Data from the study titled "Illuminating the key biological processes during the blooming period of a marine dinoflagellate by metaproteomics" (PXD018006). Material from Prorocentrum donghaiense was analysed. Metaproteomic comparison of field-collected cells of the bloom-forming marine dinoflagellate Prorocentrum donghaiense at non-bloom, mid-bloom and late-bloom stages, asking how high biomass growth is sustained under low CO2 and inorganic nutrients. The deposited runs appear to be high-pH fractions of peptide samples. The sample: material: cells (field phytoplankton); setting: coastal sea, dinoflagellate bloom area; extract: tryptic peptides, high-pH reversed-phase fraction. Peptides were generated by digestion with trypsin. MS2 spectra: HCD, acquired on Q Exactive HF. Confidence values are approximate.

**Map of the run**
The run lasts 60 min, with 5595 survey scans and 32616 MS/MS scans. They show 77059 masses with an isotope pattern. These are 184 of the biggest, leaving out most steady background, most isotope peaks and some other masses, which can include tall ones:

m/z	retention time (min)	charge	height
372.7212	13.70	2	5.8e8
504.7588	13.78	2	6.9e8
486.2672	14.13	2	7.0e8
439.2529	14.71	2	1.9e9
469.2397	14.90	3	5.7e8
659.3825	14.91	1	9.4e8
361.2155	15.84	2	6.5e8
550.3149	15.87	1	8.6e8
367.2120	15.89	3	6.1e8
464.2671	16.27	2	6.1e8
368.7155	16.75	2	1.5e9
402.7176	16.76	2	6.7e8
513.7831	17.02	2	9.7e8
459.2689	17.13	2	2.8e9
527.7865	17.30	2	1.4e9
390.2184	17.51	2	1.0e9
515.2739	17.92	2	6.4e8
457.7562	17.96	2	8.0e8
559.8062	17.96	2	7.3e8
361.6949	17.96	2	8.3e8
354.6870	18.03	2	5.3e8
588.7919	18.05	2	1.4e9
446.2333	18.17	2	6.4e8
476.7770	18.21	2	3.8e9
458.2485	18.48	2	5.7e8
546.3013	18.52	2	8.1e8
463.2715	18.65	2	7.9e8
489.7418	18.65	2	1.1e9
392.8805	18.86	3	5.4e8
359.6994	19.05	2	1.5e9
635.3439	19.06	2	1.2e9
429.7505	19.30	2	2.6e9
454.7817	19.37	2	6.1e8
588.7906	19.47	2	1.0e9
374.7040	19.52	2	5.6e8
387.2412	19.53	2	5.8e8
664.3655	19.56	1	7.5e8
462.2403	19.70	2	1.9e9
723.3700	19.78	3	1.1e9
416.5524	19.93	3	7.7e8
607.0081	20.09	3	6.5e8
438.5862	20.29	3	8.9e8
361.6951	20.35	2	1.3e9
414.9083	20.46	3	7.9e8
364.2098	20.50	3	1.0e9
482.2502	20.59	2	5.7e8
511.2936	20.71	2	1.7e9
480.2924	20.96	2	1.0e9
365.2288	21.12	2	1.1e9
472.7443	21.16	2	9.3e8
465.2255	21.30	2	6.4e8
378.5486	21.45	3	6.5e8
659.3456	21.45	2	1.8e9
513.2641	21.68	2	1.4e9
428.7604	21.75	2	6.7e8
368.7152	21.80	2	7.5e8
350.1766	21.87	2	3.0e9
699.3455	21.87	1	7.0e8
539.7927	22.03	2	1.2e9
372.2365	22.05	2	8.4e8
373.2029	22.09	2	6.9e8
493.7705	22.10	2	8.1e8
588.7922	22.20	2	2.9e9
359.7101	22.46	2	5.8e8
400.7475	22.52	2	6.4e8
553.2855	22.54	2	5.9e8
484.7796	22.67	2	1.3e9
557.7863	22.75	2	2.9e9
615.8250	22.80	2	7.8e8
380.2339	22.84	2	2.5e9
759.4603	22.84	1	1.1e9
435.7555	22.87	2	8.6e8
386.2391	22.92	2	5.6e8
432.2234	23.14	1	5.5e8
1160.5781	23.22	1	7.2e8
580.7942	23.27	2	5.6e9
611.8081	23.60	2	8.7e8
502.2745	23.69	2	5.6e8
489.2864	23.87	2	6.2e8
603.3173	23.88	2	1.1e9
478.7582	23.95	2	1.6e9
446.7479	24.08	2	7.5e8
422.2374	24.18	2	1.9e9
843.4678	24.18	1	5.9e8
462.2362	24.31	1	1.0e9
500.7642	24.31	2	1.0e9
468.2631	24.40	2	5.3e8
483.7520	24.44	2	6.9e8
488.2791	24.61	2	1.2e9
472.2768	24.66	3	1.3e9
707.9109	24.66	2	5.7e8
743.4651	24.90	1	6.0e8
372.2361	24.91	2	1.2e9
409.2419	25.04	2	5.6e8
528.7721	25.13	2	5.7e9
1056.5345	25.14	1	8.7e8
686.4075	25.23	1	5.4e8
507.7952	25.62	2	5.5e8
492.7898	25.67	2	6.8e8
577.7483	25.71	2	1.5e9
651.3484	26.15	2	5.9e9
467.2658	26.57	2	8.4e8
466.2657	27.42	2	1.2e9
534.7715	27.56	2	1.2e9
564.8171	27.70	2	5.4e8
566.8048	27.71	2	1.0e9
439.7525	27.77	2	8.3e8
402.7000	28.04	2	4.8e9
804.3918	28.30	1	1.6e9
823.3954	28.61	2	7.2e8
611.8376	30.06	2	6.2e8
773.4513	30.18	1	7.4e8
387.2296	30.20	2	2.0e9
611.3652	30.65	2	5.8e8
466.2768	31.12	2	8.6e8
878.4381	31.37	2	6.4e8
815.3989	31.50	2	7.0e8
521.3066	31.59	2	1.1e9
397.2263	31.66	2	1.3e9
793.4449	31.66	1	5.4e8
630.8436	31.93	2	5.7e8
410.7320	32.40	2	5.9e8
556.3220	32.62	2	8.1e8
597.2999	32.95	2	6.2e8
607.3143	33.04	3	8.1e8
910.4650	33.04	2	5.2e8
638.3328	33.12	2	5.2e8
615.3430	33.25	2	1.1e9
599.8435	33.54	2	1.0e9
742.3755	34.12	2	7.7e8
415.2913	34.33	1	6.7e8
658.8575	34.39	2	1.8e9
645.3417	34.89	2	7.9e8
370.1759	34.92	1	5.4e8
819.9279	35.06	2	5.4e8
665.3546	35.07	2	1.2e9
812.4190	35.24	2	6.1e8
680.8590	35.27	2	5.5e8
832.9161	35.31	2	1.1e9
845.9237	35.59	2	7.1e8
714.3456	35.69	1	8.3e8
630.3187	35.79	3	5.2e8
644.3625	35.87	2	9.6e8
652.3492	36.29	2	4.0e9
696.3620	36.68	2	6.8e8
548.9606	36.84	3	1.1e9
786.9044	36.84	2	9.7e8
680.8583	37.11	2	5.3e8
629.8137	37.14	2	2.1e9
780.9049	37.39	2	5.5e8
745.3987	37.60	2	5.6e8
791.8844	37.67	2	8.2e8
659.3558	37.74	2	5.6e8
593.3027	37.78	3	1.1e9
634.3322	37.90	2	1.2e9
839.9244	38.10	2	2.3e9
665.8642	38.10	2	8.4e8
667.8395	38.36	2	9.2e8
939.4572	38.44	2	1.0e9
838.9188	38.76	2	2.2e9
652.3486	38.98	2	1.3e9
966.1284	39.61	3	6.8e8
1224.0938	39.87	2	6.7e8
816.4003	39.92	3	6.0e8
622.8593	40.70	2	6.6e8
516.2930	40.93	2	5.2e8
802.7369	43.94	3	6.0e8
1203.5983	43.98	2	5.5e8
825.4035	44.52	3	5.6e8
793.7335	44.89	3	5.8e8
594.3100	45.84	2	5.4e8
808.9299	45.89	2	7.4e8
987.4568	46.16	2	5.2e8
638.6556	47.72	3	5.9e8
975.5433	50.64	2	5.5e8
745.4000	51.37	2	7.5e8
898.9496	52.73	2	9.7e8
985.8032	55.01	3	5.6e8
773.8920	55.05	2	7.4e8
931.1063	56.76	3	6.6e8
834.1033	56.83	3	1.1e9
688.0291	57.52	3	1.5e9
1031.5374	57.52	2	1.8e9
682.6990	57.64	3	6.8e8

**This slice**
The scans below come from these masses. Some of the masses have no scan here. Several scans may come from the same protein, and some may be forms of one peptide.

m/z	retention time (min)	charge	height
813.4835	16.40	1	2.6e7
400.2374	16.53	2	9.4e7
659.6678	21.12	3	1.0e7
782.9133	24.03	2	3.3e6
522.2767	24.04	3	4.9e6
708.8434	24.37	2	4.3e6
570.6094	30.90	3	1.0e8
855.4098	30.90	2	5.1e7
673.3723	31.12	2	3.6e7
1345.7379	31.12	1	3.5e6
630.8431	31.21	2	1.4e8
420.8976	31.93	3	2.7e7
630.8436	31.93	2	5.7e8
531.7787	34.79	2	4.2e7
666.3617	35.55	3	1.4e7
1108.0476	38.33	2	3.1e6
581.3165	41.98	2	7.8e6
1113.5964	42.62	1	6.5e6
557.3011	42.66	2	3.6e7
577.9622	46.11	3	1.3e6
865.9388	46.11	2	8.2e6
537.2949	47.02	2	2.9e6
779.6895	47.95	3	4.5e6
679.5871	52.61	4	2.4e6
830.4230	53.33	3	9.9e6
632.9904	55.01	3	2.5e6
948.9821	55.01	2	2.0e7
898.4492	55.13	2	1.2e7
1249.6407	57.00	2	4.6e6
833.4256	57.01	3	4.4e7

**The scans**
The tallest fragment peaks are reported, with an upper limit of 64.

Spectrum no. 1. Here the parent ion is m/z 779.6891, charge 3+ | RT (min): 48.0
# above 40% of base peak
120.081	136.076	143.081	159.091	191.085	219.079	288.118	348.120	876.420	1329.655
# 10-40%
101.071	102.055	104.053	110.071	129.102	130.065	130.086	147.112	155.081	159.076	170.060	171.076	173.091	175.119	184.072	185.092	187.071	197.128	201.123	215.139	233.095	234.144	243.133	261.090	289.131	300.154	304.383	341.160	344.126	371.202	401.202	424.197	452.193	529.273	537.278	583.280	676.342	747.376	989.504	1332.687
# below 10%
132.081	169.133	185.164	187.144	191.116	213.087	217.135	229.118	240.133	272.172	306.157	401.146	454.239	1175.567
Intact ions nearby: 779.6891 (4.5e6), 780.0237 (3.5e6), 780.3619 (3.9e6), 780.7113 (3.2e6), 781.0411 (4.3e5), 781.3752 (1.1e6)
Suggested sequence: SMEMTGEIEPGWIEAFSAHSK
Conf.: confident
Source protein: Phosphoglycerate kinase (PCOR1329_LOCUS1918, A0ABN9PCX6, Prorocentrum cordatum)
Matched peaks:
102.055: E immonium
104.053: M immonium
110.071: H immonium
120.081: F immonium
129.102: y1-H2O
130.086: y1-NH3
147.112: y1
155.081: internal PG
159.076: internal TG
159.091: W immonium
187.071: internal GE
191.085: a2
215.139: internal EI-CO
219.079: b2
233.095: internal MT
234.144: y2
243.133: internal EI
261.090: internal ME
288.118: internal TGE
300.154: internal GEI
341.160: internal PGW
348.120: b3
371.202: y3
401.202: internal TGEI
529.273: y5
676.342: y6
747.376: y7
876.420: y8
989.504: y9
1175.567: y10
1329.655: y12

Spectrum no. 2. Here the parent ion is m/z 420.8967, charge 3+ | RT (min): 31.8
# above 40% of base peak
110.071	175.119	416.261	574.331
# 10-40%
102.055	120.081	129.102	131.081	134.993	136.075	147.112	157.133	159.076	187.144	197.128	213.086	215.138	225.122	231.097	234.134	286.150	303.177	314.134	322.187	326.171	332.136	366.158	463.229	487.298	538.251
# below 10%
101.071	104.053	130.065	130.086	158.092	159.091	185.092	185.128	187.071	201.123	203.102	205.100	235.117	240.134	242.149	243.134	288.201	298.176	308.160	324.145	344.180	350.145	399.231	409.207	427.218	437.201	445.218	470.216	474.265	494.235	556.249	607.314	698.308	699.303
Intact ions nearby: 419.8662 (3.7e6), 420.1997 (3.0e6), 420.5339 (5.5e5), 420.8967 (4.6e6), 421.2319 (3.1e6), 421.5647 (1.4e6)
Suggested sequence: ELTETISALQR
Conf.: likely
Next best: ELTETLSAIQR - unlikely
The sequence fits with Ile and with Leu.
Source protein: Uncharacterized protein (PCOR1329_LOCUS14606, A0ABN9QUG4, Prorocentrum cordatum)
Matched peaks (best match):
101.071: Q immonium
102.055: a1
158.092: y1-NH3
175.119: y1
215.138: a2
225.122: b2-H2O
243.134: b2
286.150: y2-NH3
303.177: y2
326.171: b3-H2O
344.180: b3
399.231: y3-NH3
416.261: y3
487.298: y4
574.331: y5

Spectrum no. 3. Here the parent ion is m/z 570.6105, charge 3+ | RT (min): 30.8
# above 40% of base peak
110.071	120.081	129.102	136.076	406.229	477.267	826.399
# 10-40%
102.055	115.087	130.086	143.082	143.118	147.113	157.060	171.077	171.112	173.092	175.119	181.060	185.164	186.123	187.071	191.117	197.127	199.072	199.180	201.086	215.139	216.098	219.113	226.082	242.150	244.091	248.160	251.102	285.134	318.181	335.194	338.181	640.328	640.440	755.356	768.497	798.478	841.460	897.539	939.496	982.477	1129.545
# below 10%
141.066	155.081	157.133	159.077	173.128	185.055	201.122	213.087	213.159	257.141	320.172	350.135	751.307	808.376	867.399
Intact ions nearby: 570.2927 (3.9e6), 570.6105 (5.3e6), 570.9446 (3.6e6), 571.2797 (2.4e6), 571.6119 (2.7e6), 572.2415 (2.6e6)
Suggested sequence: NESLHFGVADYAASTK
Conf.: confident
Source protein: HpcH/HpaI aldolase/citrate lyase domain-containing protein (PCOR1329_LOCUS28404, A0ABN9SBY0, Prorocentrum cordatum)
Matched peaks:
102.055: E immonium
110.071: H immonium
115.087: internal AA-CO
120.081: F immonium
129.102: y1-H2O
130.086: y1-NH3
136.076: Y immonium
141.066: internal AS-H2O
143.082: internal AA
143.118: internal VA-CO
147.113: y1
159.077: internal AS
171.112: internal VA
173.128: internal SL-CO
187.071: internal AD
201.122: internal SL
216.098: a2
226.082: b2-H2O
244.091: b2
248.160: y2
257.141: internal HF-CO
285.134: internal HF
320.172: internal SLH-H2O
335.194: y3
338.181: internal SLH
350.135: internal ADY
406.229: y4
477.267: y5
640.328: y6
755.356: y7
808.376: y8-H2O
826.399: y8
867.399: b8-NH3
982.477: y10
1129.545: y11

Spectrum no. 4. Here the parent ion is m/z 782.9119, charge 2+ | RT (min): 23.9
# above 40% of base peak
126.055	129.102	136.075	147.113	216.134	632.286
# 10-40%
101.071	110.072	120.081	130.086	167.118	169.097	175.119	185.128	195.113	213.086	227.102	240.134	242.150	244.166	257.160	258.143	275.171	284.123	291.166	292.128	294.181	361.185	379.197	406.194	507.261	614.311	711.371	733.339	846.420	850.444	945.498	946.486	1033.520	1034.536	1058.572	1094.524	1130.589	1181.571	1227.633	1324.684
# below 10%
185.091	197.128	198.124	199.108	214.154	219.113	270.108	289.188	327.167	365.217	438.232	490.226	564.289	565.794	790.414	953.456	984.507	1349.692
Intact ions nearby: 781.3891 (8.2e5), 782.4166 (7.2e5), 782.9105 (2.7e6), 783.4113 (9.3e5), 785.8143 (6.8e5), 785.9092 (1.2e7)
Suggested sequence: SKYQIVITPEDGSK
Conf.: confident
Source protein: a variant or close relative of Isopropylmalate dehydrogenase-like domain-containing protein (PCOR1329_LOCUS38274, A0ABN9TE90, Prorocentrum cordatum)
Matched peaks:
101.071: Q immonium
129.102: y1-H2O
130.086: y1-NH3
136.075: Y immonium
147.113: y1
198.124: b2-H2O
199.108: b2-NH3
216.134: b2
291.166: y3
361.185: b3-H2O
379.197: b3
406.194: y4
490.226: b4-NH3
507.261: b4
632.286: y6
733.339: y7
846.420: y8
1058.572: y10
1349.692: y12

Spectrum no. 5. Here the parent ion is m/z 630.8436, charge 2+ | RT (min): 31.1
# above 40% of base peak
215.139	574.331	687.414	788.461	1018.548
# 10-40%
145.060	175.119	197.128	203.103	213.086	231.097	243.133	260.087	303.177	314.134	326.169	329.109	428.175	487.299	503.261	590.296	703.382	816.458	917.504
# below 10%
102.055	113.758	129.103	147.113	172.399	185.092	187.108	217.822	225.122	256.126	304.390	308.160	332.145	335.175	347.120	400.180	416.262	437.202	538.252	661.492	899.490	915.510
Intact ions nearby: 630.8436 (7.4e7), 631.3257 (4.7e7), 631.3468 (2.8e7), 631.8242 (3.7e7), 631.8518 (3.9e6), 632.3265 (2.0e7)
Suggested sequence: ELTETISALQR
Conf.: likely
Next best: ELTETLSAIQR - unlikely
The sequence fits with Ile and with Leu.
Source protein: Uncharacterized protein (PCOR1329_LOCUS14606, A0ABN9QUG4, Prorocentrum cordatum)
Matched peaks (best match):
102.055: a1
175.119: y1
203.103: internal TE-CO
213.086: internal TE-H2O
215.139: a2
225.122: b2-H2O
231.097: internal TE
243.133: b2
303.177: y2
314.134: internal TET-H2O
326.169: b3-H2O
332.145: internal TET
416.262: y3
487.299: y4
574.331: y5
687.414: y6
788.461: y7
899.490: y8-H2O
917.504: y8
1018.548: y9

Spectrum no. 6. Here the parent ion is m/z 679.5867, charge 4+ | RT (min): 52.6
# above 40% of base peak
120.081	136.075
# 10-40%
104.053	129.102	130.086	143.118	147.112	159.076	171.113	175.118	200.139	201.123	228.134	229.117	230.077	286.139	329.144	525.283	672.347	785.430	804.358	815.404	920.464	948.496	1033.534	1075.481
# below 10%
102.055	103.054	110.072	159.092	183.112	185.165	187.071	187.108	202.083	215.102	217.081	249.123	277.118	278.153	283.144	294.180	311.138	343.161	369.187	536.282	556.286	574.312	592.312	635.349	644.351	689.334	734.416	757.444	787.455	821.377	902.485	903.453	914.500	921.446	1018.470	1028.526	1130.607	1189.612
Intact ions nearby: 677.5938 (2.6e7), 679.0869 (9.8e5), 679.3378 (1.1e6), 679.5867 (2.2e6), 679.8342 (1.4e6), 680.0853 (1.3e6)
Suggested sequence: GLDIPTISHVVVYDMGDVDDYVHR
Conf.: probable
Source protein: RNA helicase (PCOR1329_LOCUS55216, A0ABN9V7G6, Prorocentrum cordatum)
Matched peaks:
104.053: M immonium
110.072: H immonium
136.075: Y immonium
143.118: a2
171.113: b2
175.118: y1
286.139: b3
536.282: internal PTISH
574.312: y4
635.349: internal PTISHV
689.334: y5
804.358: y6
1018.470: y8
1075.481: y9

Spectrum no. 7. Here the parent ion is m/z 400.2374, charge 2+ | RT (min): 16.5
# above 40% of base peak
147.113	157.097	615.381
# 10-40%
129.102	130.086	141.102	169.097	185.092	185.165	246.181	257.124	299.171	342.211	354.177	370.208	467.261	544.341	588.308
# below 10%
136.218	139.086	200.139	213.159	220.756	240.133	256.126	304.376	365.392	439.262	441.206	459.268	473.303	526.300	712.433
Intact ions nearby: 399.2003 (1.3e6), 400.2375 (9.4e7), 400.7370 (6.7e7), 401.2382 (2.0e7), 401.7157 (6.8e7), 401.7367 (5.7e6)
Suggested sequence: SPAANIVK
Conf.: confident
Source protein: Isopropylmalate dehydrogenase-like domain-containing protein (PCOR1329_LOCUS38274, A0ABN9TE90, Prorocentrum cordatum)
Matched peaks:
129.102: y1-H2O
130.086: y1-NH3
141.102: internal PA-CO
147.113: y1
157.097: a2
169.097: internal PA
185.092: b2
185.165: internal IV-CO
213.159: internal IV
240.133: internal PAA
246.181: y2
256.126: b3
257.124: internal AAN
299.171: internal ANI
354.177: internal PAAN
370.208: internal AANI
441.206: b5
467.261: internal PAANI
473.303: y4
544.341: y5
615.381: y6
712.433: y7

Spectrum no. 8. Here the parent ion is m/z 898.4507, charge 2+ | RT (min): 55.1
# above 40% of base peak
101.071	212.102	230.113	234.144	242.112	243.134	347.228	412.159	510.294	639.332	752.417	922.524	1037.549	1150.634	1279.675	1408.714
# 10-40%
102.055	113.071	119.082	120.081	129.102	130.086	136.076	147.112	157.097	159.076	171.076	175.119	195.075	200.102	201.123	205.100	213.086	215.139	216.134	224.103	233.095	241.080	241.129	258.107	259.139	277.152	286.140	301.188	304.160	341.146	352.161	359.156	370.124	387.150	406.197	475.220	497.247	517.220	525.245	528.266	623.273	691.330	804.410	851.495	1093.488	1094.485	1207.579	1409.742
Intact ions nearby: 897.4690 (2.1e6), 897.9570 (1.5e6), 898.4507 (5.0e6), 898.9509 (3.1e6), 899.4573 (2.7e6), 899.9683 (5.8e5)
Suggested sequence: ASTQEELDAVLEYLSK
Conf.: confident
Source protein: Uncharacterized protein (PCOR1329_LOCUS14606, A0ABN9QUG4, Prorocentrum cordatum)
Matched peaks:
101.071: Q immonium
102.055: E immonium
129.102: y1-H2O
130.086: y1-NH3
136.076: Y immonium
147.112: y1
159.076: b2
201.123: internal LS
212.102: internal TQ-H2O
215.139: internal EL-CO
216.134: y2-H2O
230.113: internal TQ
234.144: y2
242.112: b3-H2O
243.134: internal EL
258.107: internal QE
277.152: internal YL
286.140: internal DAV
341.146: internal TQE-H2O
347.228: y3
359.156: internal TQE
387.150: internal QEE
406.197: internal LEY
510.294: y4
517.220: b5
639.332: y5
752.417: y6
922.524: y8
1037.549: y9
1150.634: y10
1279.675: y11
1408.714: y12

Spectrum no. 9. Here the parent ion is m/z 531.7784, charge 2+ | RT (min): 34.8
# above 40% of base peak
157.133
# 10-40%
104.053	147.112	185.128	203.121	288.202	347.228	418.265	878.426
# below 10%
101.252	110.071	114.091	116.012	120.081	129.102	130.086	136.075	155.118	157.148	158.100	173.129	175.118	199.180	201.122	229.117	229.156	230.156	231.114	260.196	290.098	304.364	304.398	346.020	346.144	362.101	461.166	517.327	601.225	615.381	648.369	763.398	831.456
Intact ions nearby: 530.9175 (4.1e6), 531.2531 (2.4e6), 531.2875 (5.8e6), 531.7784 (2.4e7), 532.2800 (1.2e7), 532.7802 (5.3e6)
Suggested sequence: AIDDMVASLK
Conf.: confident
Source protein: Uncharacterized protein (PCOR1329_LOCUS81221, A0ABN9Y4H7, Prorocentrum cordatum)
Matched peaks:
104.053: M immonium
129.102: y1-H2O
130.086: y1-NH3
147.112: y1
157.133: a2
173.129: internal SL-CO
185.128: b2
201.122: internal SL
203.121: internal MV-CO
229.117: internal ID
231.114: internal MV
260.196: y2
346.144: internal DMV
347.228: y3
362.101: internal DDM
418.265: y4
461.166: internal DDMV
517.327: y5
648.369: y6
763.398: y7
878.426: y8

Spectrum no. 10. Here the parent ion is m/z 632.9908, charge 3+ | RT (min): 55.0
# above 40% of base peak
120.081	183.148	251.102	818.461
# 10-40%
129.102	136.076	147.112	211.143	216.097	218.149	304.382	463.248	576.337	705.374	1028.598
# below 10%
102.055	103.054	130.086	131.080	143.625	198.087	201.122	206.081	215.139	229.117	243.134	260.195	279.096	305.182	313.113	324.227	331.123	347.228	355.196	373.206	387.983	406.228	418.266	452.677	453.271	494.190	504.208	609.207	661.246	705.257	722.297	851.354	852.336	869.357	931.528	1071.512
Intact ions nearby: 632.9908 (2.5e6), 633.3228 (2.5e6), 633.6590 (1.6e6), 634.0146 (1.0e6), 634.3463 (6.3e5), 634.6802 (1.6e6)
Suggested sequence: DYNTDLFPILELGTSAK
Conf.: confident
Source protein: Isopropylmalate dehydrogenase-like domain-containing protein (PCOR1329_LOCUS38274, A0ABN9TE90, Prorocentrum cordatum)
Matched peaks:
102.055: E immonium
120.081: F immonium
129.102: y1-H2O
130.086: y1-NH3
136.076: Y immonium
147.112: y1
183.148: internal PI-CO
198.087: internal NT-H2O
201.122: y2-NH3
211.143: internal PI
215.139: internal LE-CO
216.097: internal NT
218.149: y2
229.117: internal DL
243.134: internal LE
251.102: a2
279.096: b2
305.182: y3
313.113: internal NTD-H2O
324.227: internal PIL
331.123: internal NTD
406.228: y4
453.271: internal PILE
463.248: y5
494.190: b4
576.337: y6
609.207: b5
705.374: y7
722.297: b6
818.461: y8
851.354: b7-H2O
852.336: b7-NH3
869.357: b7
931.528: y9
1028.598: y10

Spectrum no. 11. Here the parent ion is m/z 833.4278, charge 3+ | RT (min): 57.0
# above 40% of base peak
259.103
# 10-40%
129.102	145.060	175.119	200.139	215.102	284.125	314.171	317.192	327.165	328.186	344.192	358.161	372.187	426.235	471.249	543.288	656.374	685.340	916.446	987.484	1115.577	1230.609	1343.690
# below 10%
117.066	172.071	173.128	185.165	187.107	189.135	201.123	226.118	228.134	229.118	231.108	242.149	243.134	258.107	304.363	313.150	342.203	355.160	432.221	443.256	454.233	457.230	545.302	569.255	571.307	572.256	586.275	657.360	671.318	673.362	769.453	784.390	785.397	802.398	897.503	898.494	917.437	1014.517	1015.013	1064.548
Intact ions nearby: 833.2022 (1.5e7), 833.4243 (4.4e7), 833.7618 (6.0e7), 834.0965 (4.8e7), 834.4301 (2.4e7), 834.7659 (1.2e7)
Suggested sequence: SGNIVDVLEDLLDKANEQLDAAR
Conf.: confident
Source protein: Uncharacterized protein (PCOR1329_LOCUS14606, A0ABN9QUG4, Prorocentrum cordatum)
Matched peaks:
117.066: a2
145.060: b2
172.071: internal GN
175.119: y1
187.107: internal VD-CO
200.139: internal KA
201.123: internal DL-CO
215.102: internal VD
228.134: internal NI
229.118: internal DL
231.108: a3
242.149: internal QL
243.134: internal LE
258.107: internal EQ
259.103: b3
314.171: internal VDV
317.192: y3
328.186: internal IVD
342.203: internal VLE
344.192: a4
355.160: b4-NH3
358.161: internal LED
372.187: b4
432.221: y4
454.233: b5-NH3
457.230: internal DVLE
545.302: y5
569.255: b6-NH3
673.362: y6
784.390: y7-H2O
802.398: y7
916.446: y8
987.484: y9
1014.517: y18 2+
1015.013: y18 2+ M+1
1115.577: y10
1230.609: y11
1343.690: y12

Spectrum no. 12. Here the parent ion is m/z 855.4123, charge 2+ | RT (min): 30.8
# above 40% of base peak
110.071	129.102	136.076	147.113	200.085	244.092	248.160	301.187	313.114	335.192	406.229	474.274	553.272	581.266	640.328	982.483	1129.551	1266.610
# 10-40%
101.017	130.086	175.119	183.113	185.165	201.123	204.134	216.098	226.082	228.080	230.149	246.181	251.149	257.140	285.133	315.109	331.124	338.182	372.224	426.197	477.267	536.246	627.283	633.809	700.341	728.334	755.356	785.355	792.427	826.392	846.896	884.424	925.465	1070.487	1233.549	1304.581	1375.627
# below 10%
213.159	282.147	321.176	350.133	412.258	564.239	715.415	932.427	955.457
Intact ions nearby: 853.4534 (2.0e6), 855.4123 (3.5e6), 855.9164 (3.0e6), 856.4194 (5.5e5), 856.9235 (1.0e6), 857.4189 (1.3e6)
Same neutral mass as scan 3, in a different charge state and at about the same time. Shared peaks include that scan's y3, y4, y5, y6, y7, y8, y10 and y11.
Suggested sequence: NESLHFGVADYAASTK
Conf.: confident
Source protein: HpcH/HpaI aldolase/citrate lyase domain-containing protein (PCOR1329_LOCUS28404, A0ABN9SBY0, Prorocentrum cordatum)
Matched peaks:
110.071: H immonium
129.102: y1-H2O
130.086: y1-NH3
136.076: Y immonium
147.113: y1
183.113: internal SL-H2O
201.123: internal SL
216.098: a2
226.082: b2-H2O
230.149: y2-H2O
244.092: b2
248.160: y2
251.149: internal LH
257.140: internal HF-CO
285.133: internal HF
313.114: b3-H2O
331.124: b3
335.192: y3
338.182: internal SLH
350.133: internal ADY
406.229: y4
426.197: b4-H2O
477.267: y5
553.272: a5
564.239: b5-NH3
581.266: b5
633.809: y12 2+
640.328: y6
700.341: a6
728.334: b6
755.356: y7
785.355: b7
826.392: y8
846.896: prec-NH3 2+
884.424: b8
925.465: y9
955.457: b9
982.483: y10
1070.487: b10
1129.551: y11
1233.549: b11
1266.610: y12
1304.581: b12
1375.627: b13

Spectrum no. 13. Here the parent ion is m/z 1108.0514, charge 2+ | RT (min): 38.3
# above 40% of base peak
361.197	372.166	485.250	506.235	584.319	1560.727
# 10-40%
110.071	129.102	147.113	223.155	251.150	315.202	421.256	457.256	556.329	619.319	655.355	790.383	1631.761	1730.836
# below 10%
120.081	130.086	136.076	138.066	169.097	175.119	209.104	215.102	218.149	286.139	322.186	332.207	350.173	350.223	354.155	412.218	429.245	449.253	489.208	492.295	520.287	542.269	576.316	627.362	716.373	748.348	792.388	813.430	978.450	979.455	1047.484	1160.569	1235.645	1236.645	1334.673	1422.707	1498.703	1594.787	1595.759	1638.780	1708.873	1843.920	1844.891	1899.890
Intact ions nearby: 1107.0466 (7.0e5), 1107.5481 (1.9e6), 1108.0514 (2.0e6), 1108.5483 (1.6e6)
Suggested sequence: YAHLVAPTSDLAADAGSVDWR
Conf.: probable
Source protein: Cupin type-2 domain-containing protein (PCOR1329_LOCUS54082, A0ABN9V377, Prorocentrum cordatum)
Matched peaks:
110.071: H immonium
136.076: Y immonium
169.097: internal AP
175.119: y1
209.104: internal AH
215.102: internal VD
223.155: internal HL-CO
251.150: internal HL
286.139: internal PTS
322.186: internal AHL
354.155: b3-H2O
361.197: y2
372.166: b3
421.256: internal AHLV
457.256: a4
485.250: b4
584.319: b5
627.362: a6
655.355: b6
790.383: y7
1047.484: y10
1160.569: y11
1560.727: y15
1631.761: y16
1730.836: y17
1843.920: y18
Likely interfering peptide: RSFDIPPPPIDADSEFNPAK (2+), giving y1 147.113, y2 218.149, y3 315.202, y4 429.245, b4 506.235, y5 576.316, b5 619.319, b6 716.373, y7 792.388, y9 978.450, b11 1235.645

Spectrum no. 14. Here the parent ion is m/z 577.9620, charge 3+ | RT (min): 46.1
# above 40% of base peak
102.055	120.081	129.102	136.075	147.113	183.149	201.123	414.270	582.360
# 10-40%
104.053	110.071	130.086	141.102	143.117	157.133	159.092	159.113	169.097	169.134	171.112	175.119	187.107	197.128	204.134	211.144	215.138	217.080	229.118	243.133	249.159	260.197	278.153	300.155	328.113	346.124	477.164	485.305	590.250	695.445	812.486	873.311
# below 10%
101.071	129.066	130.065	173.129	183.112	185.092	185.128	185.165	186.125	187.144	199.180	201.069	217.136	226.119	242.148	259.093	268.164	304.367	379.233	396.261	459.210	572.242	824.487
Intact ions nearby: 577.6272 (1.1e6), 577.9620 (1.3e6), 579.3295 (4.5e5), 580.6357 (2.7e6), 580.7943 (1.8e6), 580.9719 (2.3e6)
Suggested sequence: MSEEIMSVELPAPLGK as its M+1 isotope
Conf.: confident
Source protein: Uncharacterized protein (PCOR1329_LOCUS37060, A0ABN9TA17, Prorocentrum cordatum)
Matched peaks:
102.055: E immonium
104.053: M immonium
129.102: y1-H2O
130.086: y1-NH3
147.113: y1
159.113: y3 2+
186.125: y2-H2O
187.107: y2-NH3
201.069: b2-H2O
204.134: y2
268.164: internal PLG
328.113: internal SEE-H2O
346.124: internal SEE
379.233: internal LPAP
396.261: y4-H2O
414.270: y4
459.210: internal SEEI
477.164: b4
485.305: y5
572.242: b5-H2O
582.360: y6
590.250: b5
695.445: y7
824.487: y8

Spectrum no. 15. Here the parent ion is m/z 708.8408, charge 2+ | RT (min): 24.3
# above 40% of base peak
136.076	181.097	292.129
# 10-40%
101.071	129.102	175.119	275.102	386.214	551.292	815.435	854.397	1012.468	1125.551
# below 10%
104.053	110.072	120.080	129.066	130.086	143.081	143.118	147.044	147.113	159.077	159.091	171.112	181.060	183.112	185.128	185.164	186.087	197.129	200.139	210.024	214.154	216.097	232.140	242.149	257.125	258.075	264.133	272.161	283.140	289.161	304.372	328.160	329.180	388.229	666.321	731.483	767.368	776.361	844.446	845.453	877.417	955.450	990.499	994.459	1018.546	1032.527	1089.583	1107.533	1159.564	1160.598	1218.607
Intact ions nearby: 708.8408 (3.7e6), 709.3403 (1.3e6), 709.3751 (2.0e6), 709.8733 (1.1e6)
Suggested sequence: YQIGTSTDYVNR
Conf.: confident
Source protein: FAD-binding FR-type domain-containing protein (PCOR1329_LOCUS66429, A0ABN9WHN6, Prorocentrum cordatum)
Matched peaks:
101.071: Q immonium
136.076: Y immonium
143.118: internal IG-CO
159.077: internal GT
171.112: internal IG
175.119: y1
214.154: internal QI-CO
242.149: internal QI
264.133: a2
272.161: internal IGT
275.102: b2-NH3
289.161: y2
292.129: b2
388.229: y3
551.292: y4
666.321: y5
767.368: y6
854.397: y7
955.450: y8
994.459: y9-H2O
1012.468: y9
1107.533: y10-H2O
1125.551: y10
Likely interfering peptide: KAEVLTFQDPGGR (2+), giving b2 200.139, y2 232.140, b3 329.180, y4 386.214, y8 877.417, y9 990.499, b9 1032.527, y11 1218.607

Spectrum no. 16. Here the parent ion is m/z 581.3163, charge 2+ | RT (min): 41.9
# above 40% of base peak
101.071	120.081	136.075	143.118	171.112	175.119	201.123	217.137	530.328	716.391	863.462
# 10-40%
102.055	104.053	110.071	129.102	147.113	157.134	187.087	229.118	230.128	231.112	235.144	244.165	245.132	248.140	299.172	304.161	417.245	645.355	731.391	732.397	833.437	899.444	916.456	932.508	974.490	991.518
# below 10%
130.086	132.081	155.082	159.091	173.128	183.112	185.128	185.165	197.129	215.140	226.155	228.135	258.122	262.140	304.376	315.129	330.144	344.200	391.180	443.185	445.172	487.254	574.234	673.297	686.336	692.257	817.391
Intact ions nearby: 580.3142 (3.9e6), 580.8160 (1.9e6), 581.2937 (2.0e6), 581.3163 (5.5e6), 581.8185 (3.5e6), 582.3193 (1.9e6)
Suggested sequence: AVQFADLLER
Conf.: confident
Source protein: Dual-specificity kinase (PCOR1329_LOCUS48892, A0ABN9UIP5, Prorocentrum cordatum)
Matched peaks:
101.071: Q immonium
102.055: E immonium
120.081: F immonium
143.118: a2
171.112: b2
175.119: y1
201.123: internal DL-CO
228.135: internal VQ
229.118: internal DL
299.172: b3
304.161: y2
417.245: y3
487.254: y8-H2O 2+
530.328: y4
645.355: y5
716.391: y6
863.462: y7
974.490: y8-NH3
991.518: y8

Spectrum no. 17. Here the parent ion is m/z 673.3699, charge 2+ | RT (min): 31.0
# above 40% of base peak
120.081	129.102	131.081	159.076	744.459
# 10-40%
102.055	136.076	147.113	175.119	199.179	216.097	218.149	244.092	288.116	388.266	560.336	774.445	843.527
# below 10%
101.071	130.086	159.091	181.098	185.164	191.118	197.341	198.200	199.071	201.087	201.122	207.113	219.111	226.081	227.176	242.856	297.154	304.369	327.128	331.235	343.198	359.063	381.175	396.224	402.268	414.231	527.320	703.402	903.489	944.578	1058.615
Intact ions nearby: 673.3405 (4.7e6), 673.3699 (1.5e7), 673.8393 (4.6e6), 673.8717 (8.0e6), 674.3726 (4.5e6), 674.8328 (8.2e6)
Suggested sequence: SAENTVALSAALAK
Conf.: confident
Source protein: Uncharacterized protein (PCOR1329_LOCUS2325, A0ABN9PEX8, Prorocentrum cordatum)
Matched peaks:
102.055: E immonium
129.102: y1-H2O
130.086: y1-NH3
131.081: a2
147.113: y1
159.076: b2
201.122: y2-NH3
218.149: y2
288.116: b3
331.235: y3
343.198: internal ALSA
402.268: y4
560.336: y6
744.459: y8
843.527: y9
944.578: y10
1058.615: y11

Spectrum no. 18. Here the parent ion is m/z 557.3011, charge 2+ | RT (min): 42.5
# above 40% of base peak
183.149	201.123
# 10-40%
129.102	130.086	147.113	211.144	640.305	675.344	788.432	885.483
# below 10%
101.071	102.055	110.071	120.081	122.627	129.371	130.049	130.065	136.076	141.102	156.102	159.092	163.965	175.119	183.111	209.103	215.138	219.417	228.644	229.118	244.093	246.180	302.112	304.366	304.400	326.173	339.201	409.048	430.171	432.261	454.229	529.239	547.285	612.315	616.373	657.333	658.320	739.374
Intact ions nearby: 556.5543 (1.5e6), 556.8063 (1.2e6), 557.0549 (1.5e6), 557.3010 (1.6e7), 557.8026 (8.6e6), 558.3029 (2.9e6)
Suggested sequence: DIPIQDWVK
Conf.: confident
Source protein: Isopropylmalate dehydrogenase-like domain-containing protein (PCOR1329_LOCUS38274, A0ABN9TE90, Prorocentrum cordatum)
Matched peaks:
101.071: Q immonium
129.102: y1-H2O
130.086: y1-NH3
147.113: y1
159.092: W immonium
183.149: internal IP-CO
201.123: a2
211.144: internal IP
229.118: b2
244.093: internal QD
246.180: y2
302.112: internal DW
326.173: b3
339.201: internal PIQ
430.171: internal QDW
432.261: y3
454.229: internal PIQD
529.239: internal QDWV
547.285: y4
640.305: internal PIQDW
657.333: y5-H2O
658.320: y5-NH3
675.344: y5
739.374: internal PIQDWV
788.432: y6
885.483: y7

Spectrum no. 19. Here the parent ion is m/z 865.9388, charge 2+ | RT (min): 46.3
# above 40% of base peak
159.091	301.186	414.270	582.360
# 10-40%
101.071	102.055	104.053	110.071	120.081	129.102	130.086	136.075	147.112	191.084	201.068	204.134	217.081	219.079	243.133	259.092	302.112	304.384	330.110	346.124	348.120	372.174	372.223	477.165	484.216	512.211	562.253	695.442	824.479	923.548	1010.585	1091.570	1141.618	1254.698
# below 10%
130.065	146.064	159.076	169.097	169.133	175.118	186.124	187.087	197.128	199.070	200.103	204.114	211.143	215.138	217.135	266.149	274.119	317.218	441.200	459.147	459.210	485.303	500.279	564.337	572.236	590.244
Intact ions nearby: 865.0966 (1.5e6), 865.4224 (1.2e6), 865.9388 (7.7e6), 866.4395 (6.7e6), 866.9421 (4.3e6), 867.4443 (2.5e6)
Suggested sequence: MSEEIMSVELPAPLGK
Conf.: confident
Source protein: Uncharacterized protein (PCOR1329_LOCUS37060, A0ABN9TA17, Prorocentrum cordatum)
Matched peaks:
102.055: E immonium
104.053: M immonium
129.102: y1-H2O
130.086: y1-NH3
147.112: y1
169.097: internal PA
186.124: y2-H2O
191.084: a2
199.070: internal SE-H2O
201.068: b2-H2O
204.134: y2
211.143: internal LP
215.138: internal EI-CO
217.081: internal SE
219.079: b2
243.133: internal EI
259.092: internal EE
266.149: internal PAP
317.218: y3
330.110: b3-H2O
346.124: internal SEE
348.120: b3
372.174: internal EEI
414.270: y4
459.147: b4-H2O
459.210: internal SEEI
477.165: b4
485.303: y5
562.253: a5
572.236: b5-H2O
582.360: y6
590.244: b5
695.442: y7
824.479: y8
923.548: y9
1010.585: y10
1141.618: y11
1254.698: y12

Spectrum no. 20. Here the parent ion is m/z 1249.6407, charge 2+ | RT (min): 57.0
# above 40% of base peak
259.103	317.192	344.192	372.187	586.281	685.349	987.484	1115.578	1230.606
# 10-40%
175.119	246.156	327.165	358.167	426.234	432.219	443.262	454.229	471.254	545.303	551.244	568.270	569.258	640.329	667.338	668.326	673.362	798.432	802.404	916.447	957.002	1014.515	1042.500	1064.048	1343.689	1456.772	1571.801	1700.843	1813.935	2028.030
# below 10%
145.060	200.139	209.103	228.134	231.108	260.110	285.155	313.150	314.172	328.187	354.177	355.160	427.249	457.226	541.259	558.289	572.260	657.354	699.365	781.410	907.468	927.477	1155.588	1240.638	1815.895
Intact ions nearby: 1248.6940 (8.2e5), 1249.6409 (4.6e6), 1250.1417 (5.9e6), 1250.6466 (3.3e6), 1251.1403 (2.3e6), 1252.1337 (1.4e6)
The same neutral mass as scan 11, at another charge and at about the same time. The peaks in common include that scan's y6, y7, y8, y9, y10, y11, y12 and y18 2+.
Suggested sequence: SGNIVDVLEDLLDKANEQLDAAR
Conf.: confident
Source protein: Uncharacterized protein (PCOR1329_LOCUS14606, A0ABN9QUG4, Prorocentrum cordatum)
Matched peaks:
145.060: b2
175.119: y1
200.139: internal KA
228.134: internal NI
231.108: a3
246.156: y2
259.103: b3
285.155: internal GNI
314.172: internal VDV
317.192: y3
328.187: internal IVD
344.192: a4
354.177: b4-H2O
355.160: b4-NH3
372.187: b4
432.219: y4
443.262: a5
454.229: b5-NH3
457.226: internal DVLE
471.254: b5
545.303: y5
558.289: a6
568.270: b6-H2O
569.258: b6-NH3
586.281: b6
657.354: a7
667.338: b7-H2O
668.326: b7-NH3
673.362: y6
685.349: b7
781.410: b8-NH3
798.432: b8
802.404: y7
907.468: y16 2+
916.447: y8
927.477: b9
957.002: y17 2+
987.484: y9
1014.515: y18 2+
1042.500: b10
1064.048: y19 2+
1115.578: y10
1155.588: b11
1230.606: y11
1240.638: prec-H2O 2+
1343.689: y12
1456.772: y13
1571.801: y14
1700.843: y15
1813.935: y16
2028.030: y18

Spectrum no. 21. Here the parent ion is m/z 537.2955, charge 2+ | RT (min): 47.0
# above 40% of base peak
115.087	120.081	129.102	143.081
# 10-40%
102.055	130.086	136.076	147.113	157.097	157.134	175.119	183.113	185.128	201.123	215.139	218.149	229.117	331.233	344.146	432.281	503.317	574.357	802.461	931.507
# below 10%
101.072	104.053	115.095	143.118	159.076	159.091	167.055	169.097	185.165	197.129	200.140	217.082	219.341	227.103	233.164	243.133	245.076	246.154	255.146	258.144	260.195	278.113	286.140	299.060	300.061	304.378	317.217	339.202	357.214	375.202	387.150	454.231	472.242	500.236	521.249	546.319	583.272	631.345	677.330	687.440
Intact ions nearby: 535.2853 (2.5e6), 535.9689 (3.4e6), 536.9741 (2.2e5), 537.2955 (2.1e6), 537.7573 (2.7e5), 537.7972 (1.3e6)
Suggested sequence: (+43.01)-VEDLAATIAK
Conf.: probable
Source protein: Uncharacterized protein (PCOR1329_LOCUS14606, A0ABN9QUG4, Prorocentrum cordatum)
Matched peaks:
102.055: E immonium
115.087: a1
129.102: y1-H2O
130.086: y1-NH3
143.081: b1
147.113: y1
157.134: internal LA-CO
185.128: internal LA
197.129: internal TI-H2O
200.140: y2-H2O
201.123: y2-NH3
215.139: internal TI
217.082: internal ED-CO
218.149: y2
229.117: internal DL
245.076: internal ED
331.233: y3
357.214: internal LAAT
387.150: b3
432.281: y4
472.242: a4
500.236: b4
503.317: y5
574.357: y6
687.440: y7
802.461: y8
931.507: y9

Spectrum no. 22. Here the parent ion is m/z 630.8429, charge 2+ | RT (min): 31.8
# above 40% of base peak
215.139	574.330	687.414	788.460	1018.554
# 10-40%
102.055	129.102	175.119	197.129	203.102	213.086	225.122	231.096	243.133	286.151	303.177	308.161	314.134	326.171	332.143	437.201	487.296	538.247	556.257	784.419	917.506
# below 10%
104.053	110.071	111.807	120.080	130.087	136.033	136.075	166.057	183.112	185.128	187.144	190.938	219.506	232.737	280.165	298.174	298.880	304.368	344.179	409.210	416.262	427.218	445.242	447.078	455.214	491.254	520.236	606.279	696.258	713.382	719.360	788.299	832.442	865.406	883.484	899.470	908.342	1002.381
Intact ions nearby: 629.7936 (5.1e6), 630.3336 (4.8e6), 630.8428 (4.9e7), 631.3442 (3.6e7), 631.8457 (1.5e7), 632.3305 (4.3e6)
Suggested sequence: ELTETISALQR
Conf.: likely
Next best: ELTETLSAIQR - unlikely
The sequence fits with Ile and with Leu.
Source protein: Uncharacterized protein (PCOR1329_LOCUS14606, A0ABN9QUG4, Prorocentrum cordatum)
Matched peaks (best match):
102.055: a1
175.119: y1
185.128: internal AL
203.102: internal TE-CO
213.086: internal TE-H2O
215.139: a2
225.122: b2-H2O
231.096: internal TE
243.133: b2
286.151: y2-NH3
303.177: y2
314.134: internal TET-H2O
326.171: b3-H2O
332.143: internal TET
344.179: b3
416.262: y3
455.214: b4-H2O
487.296: y4
556.257: b5-H2O
574.330: y5
687.414: y6
788.460: y7
917.506: y8
1018.554: y9

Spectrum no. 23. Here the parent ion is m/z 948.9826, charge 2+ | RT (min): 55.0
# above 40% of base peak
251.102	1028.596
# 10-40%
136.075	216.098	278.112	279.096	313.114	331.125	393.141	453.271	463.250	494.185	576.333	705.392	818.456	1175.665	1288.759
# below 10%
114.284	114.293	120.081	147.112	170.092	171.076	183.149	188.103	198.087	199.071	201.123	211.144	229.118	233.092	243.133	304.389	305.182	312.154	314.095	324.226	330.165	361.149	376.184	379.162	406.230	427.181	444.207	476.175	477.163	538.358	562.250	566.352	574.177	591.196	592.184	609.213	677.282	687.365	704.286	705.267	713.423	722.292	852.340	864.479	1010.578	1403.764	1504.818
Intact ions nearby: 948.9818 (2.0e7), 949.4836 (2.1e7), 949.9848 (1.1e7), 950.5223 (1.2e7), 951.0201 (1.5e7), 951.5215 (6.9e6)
The same neutral mass as scan 10, in a different charge state and at about the same time. Shared peaks include that scan's b6, y1, y3, y4, y5, y6, y8 and y10.
Suggested sequence: DYNTDLFPILELGTSAK
Conf.: confident
Source protein: Isopropylmalate dehydrogenase-like domain-containing protein (PCOR1329_LOCUS38274, A0ABN9TE90, Prorocentrum cordatum)
Matched peaks:
120.081: F immonium
136.075: Y immonium
147.112: y1
183.149: internal PI-CO
188.103: internal NT-CO
198.087: internal NT-H2O
201.123: y2-NH3
211.144: internal PI
216.098: internal NT
229.118: internal DL
243.133: internal LE
251.102: a2
278.112: internal YN
279.096: b2
305.182: y3
312.154: internal TDL-H2O
313.114: internal NTD-H2O
324.226: internal PIL
330.165: internal TDL
331.125: internal NTD
361.149: internal YNT-H2O
376.184: internal DLF
379.162: internal YNT
393.141: b3
406.230: y4
444.207: internal NTDL
453.271: internal PILE
463.250: y5
476.175: b4-H2O
477.163: b4-NH3
494.185: b4
566.352: internal PILEL
576.333: y6
591.196: b5-H2O
592.184: b5-NH3
609.213: b5
687.365: y7-H2O
704.286: b6-H2O
705.267: b6-NH3
722.292: b6
818.456: y8
852.340: b7-NH3
1010.578: y10-H2O
1028.596: y10
1175.665: y11
1288.759: y12
1403.764: y13
1504.818: y14

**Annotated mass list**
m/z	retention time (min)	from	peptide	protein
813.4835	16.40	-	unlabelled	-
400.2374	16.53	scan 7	SPAANIVK	Isopropylmalate dehydrogenase-like domain-containing protein (A0ABN9TE90)
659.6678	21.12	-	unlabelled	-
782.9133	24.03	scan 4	SKYQIVITPEDGSK	a variant or close relative of Isopropylmalate dehydrogenase-like domain-containing protein (A0ABN9TE90)
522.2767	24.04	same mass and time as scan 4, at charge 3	SKYQIVITPEDGSK	a variant or close relative of Isopropylmalate dehydrogenase-like domain-containing protein (A0ABN9TE90)
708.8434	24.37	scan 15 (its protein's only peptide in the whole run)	YQIGTSTDYVNR	FAD-binding FR-type domain-containing protein (A0ABN9WHN6) (rests on one peptide)
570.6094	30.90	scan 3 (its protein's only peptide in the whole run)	NESLHFGVADYAASTK	HpcH/HpaI aldolase/citrate lyase domain-containing protein (A0ABN9SBY0) (rests on one peptide)
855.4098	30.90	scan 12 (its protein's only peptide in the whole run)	NESLHFGVADYAASTK	HpcH/HpaI aldolase/citrate lyase domain-containing protein (A0ABN9SBY0) (rests on one peptide)
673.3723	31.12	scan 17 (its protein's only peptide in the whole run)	SAENTVALSAALAK	Uncharacterized protein (A0ABN9PEX8) (rests on one peptide)
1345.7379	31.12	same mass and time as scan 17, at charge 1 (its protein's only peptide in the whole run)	SAENTVALSAALAK	Uncharacterized protein (A0ABN9PEX8) (rests on one peptide)
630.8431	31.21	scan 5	ELTETISALQR (I or L uncertain)	Uncharacterized protein (A0ABN9QUG4)
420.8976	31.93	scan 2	ELTETISALQR (I or L uncertain)	Uncharacterized protein (A0ABN9QUG4)
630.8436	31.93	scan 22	ELTETISALQR (I or L uncertain)	Uncharacterized protein (A0ABN9QUG4)
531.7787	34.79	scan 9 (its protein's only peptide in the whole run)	AIDDMVASLK	Uncharacterized protein (A0ABN9Y4H7) (rests on one peptide)
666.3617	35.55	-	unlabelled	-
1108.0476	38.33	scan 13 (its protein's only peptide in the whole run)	YAHLVAPTSDLAADAGSVDWR	Cupin type-2 domain-containing protein (A0ABN9V377) (rests on one peptide)
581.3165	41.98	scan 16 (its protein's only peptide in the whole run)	AVQFADLLER	Dual-specificity kinase (A0ABN9UIP5) (rests on one peptide)
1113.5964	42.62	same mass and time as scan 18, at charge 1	DIPIQDWVK	Isopropylmalate dehydrogenase-like domain-containing protein (A0ABN9TE90)
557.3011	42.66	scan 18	DIPIQDWVK	Isopropylmalate dehydrogenase-like domain-containing protein (A0ABN9TE90)
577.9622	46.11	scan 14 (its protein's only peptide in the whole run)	MSEEIMSVELPAPLGK as its M+1 isotope	Uncharacterized protein (A0ABN9TA17) (rests on one peptide)
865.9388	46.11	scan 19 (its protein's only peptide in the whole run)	MSEEIMSVELPAPLGK	Uncharacterized protein (A0ABN9TA17) (rests on one peptide)
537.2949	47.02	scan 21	(+43.01)-VEDLAATIAK	Uncharacterized protein (A0ABN9QUG4)
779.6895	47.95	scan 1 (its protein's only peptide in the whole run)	SMEMTGEIEPGWIEAFSAHSK	Phosphoglycerate kinase (A0ABN9PCX6) (rests on one peptide)
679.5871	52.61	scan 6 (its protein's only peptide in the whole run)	GLDIPTISHVVVYDMGDVDDYVHR	RNA helicase (A0ABN9V7G6) (rests on one peptide)
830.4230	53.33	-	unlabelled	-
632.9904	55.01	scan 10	DYNTDLFPILELGTSAK	Isopropylmalate dehydrogenase-like domain-containing protein (A0ABN9TE90)
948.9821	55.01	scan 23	DYNTDLFPILELGTSAK	Isopropylmalate dehydrogenase-like domain-containing protein (A0ABN9TE90)
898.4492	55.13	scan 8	ASTQEELDAVLEYLSK	Uncharacterized protein (A0ABN9QUG4)
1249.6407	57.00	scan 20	SGNIVDVLEDLLDKANEQLDAAR	Uncharacterized protein (A0ABN9QUG4)
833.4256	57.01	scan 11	SGNIVDVLEDLLDKANEQLDAAR	Uncharacterized protein (A0ABN9QUG4)

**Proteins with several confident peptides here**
- Scans 2, 5, 8, 11, 20, 21 and 22: 4 peptides of Uncharacterized protein (PCOR1329_LOCUS14606, A0ABN9QUG4, Prorocentrum cordatum). These scans cover residues 94-103, 128-138, 214-236 and 612-627 of its 676 residues.
- Scans 4, 7, 10, 18 and 23: 4 peptides of Isopropylmalate dehydrogenase-like domain-containing protein (PCOR1329_LOCUS38274, A0ABN9TE90, Prorocentrum cordatum) or of its close relatives.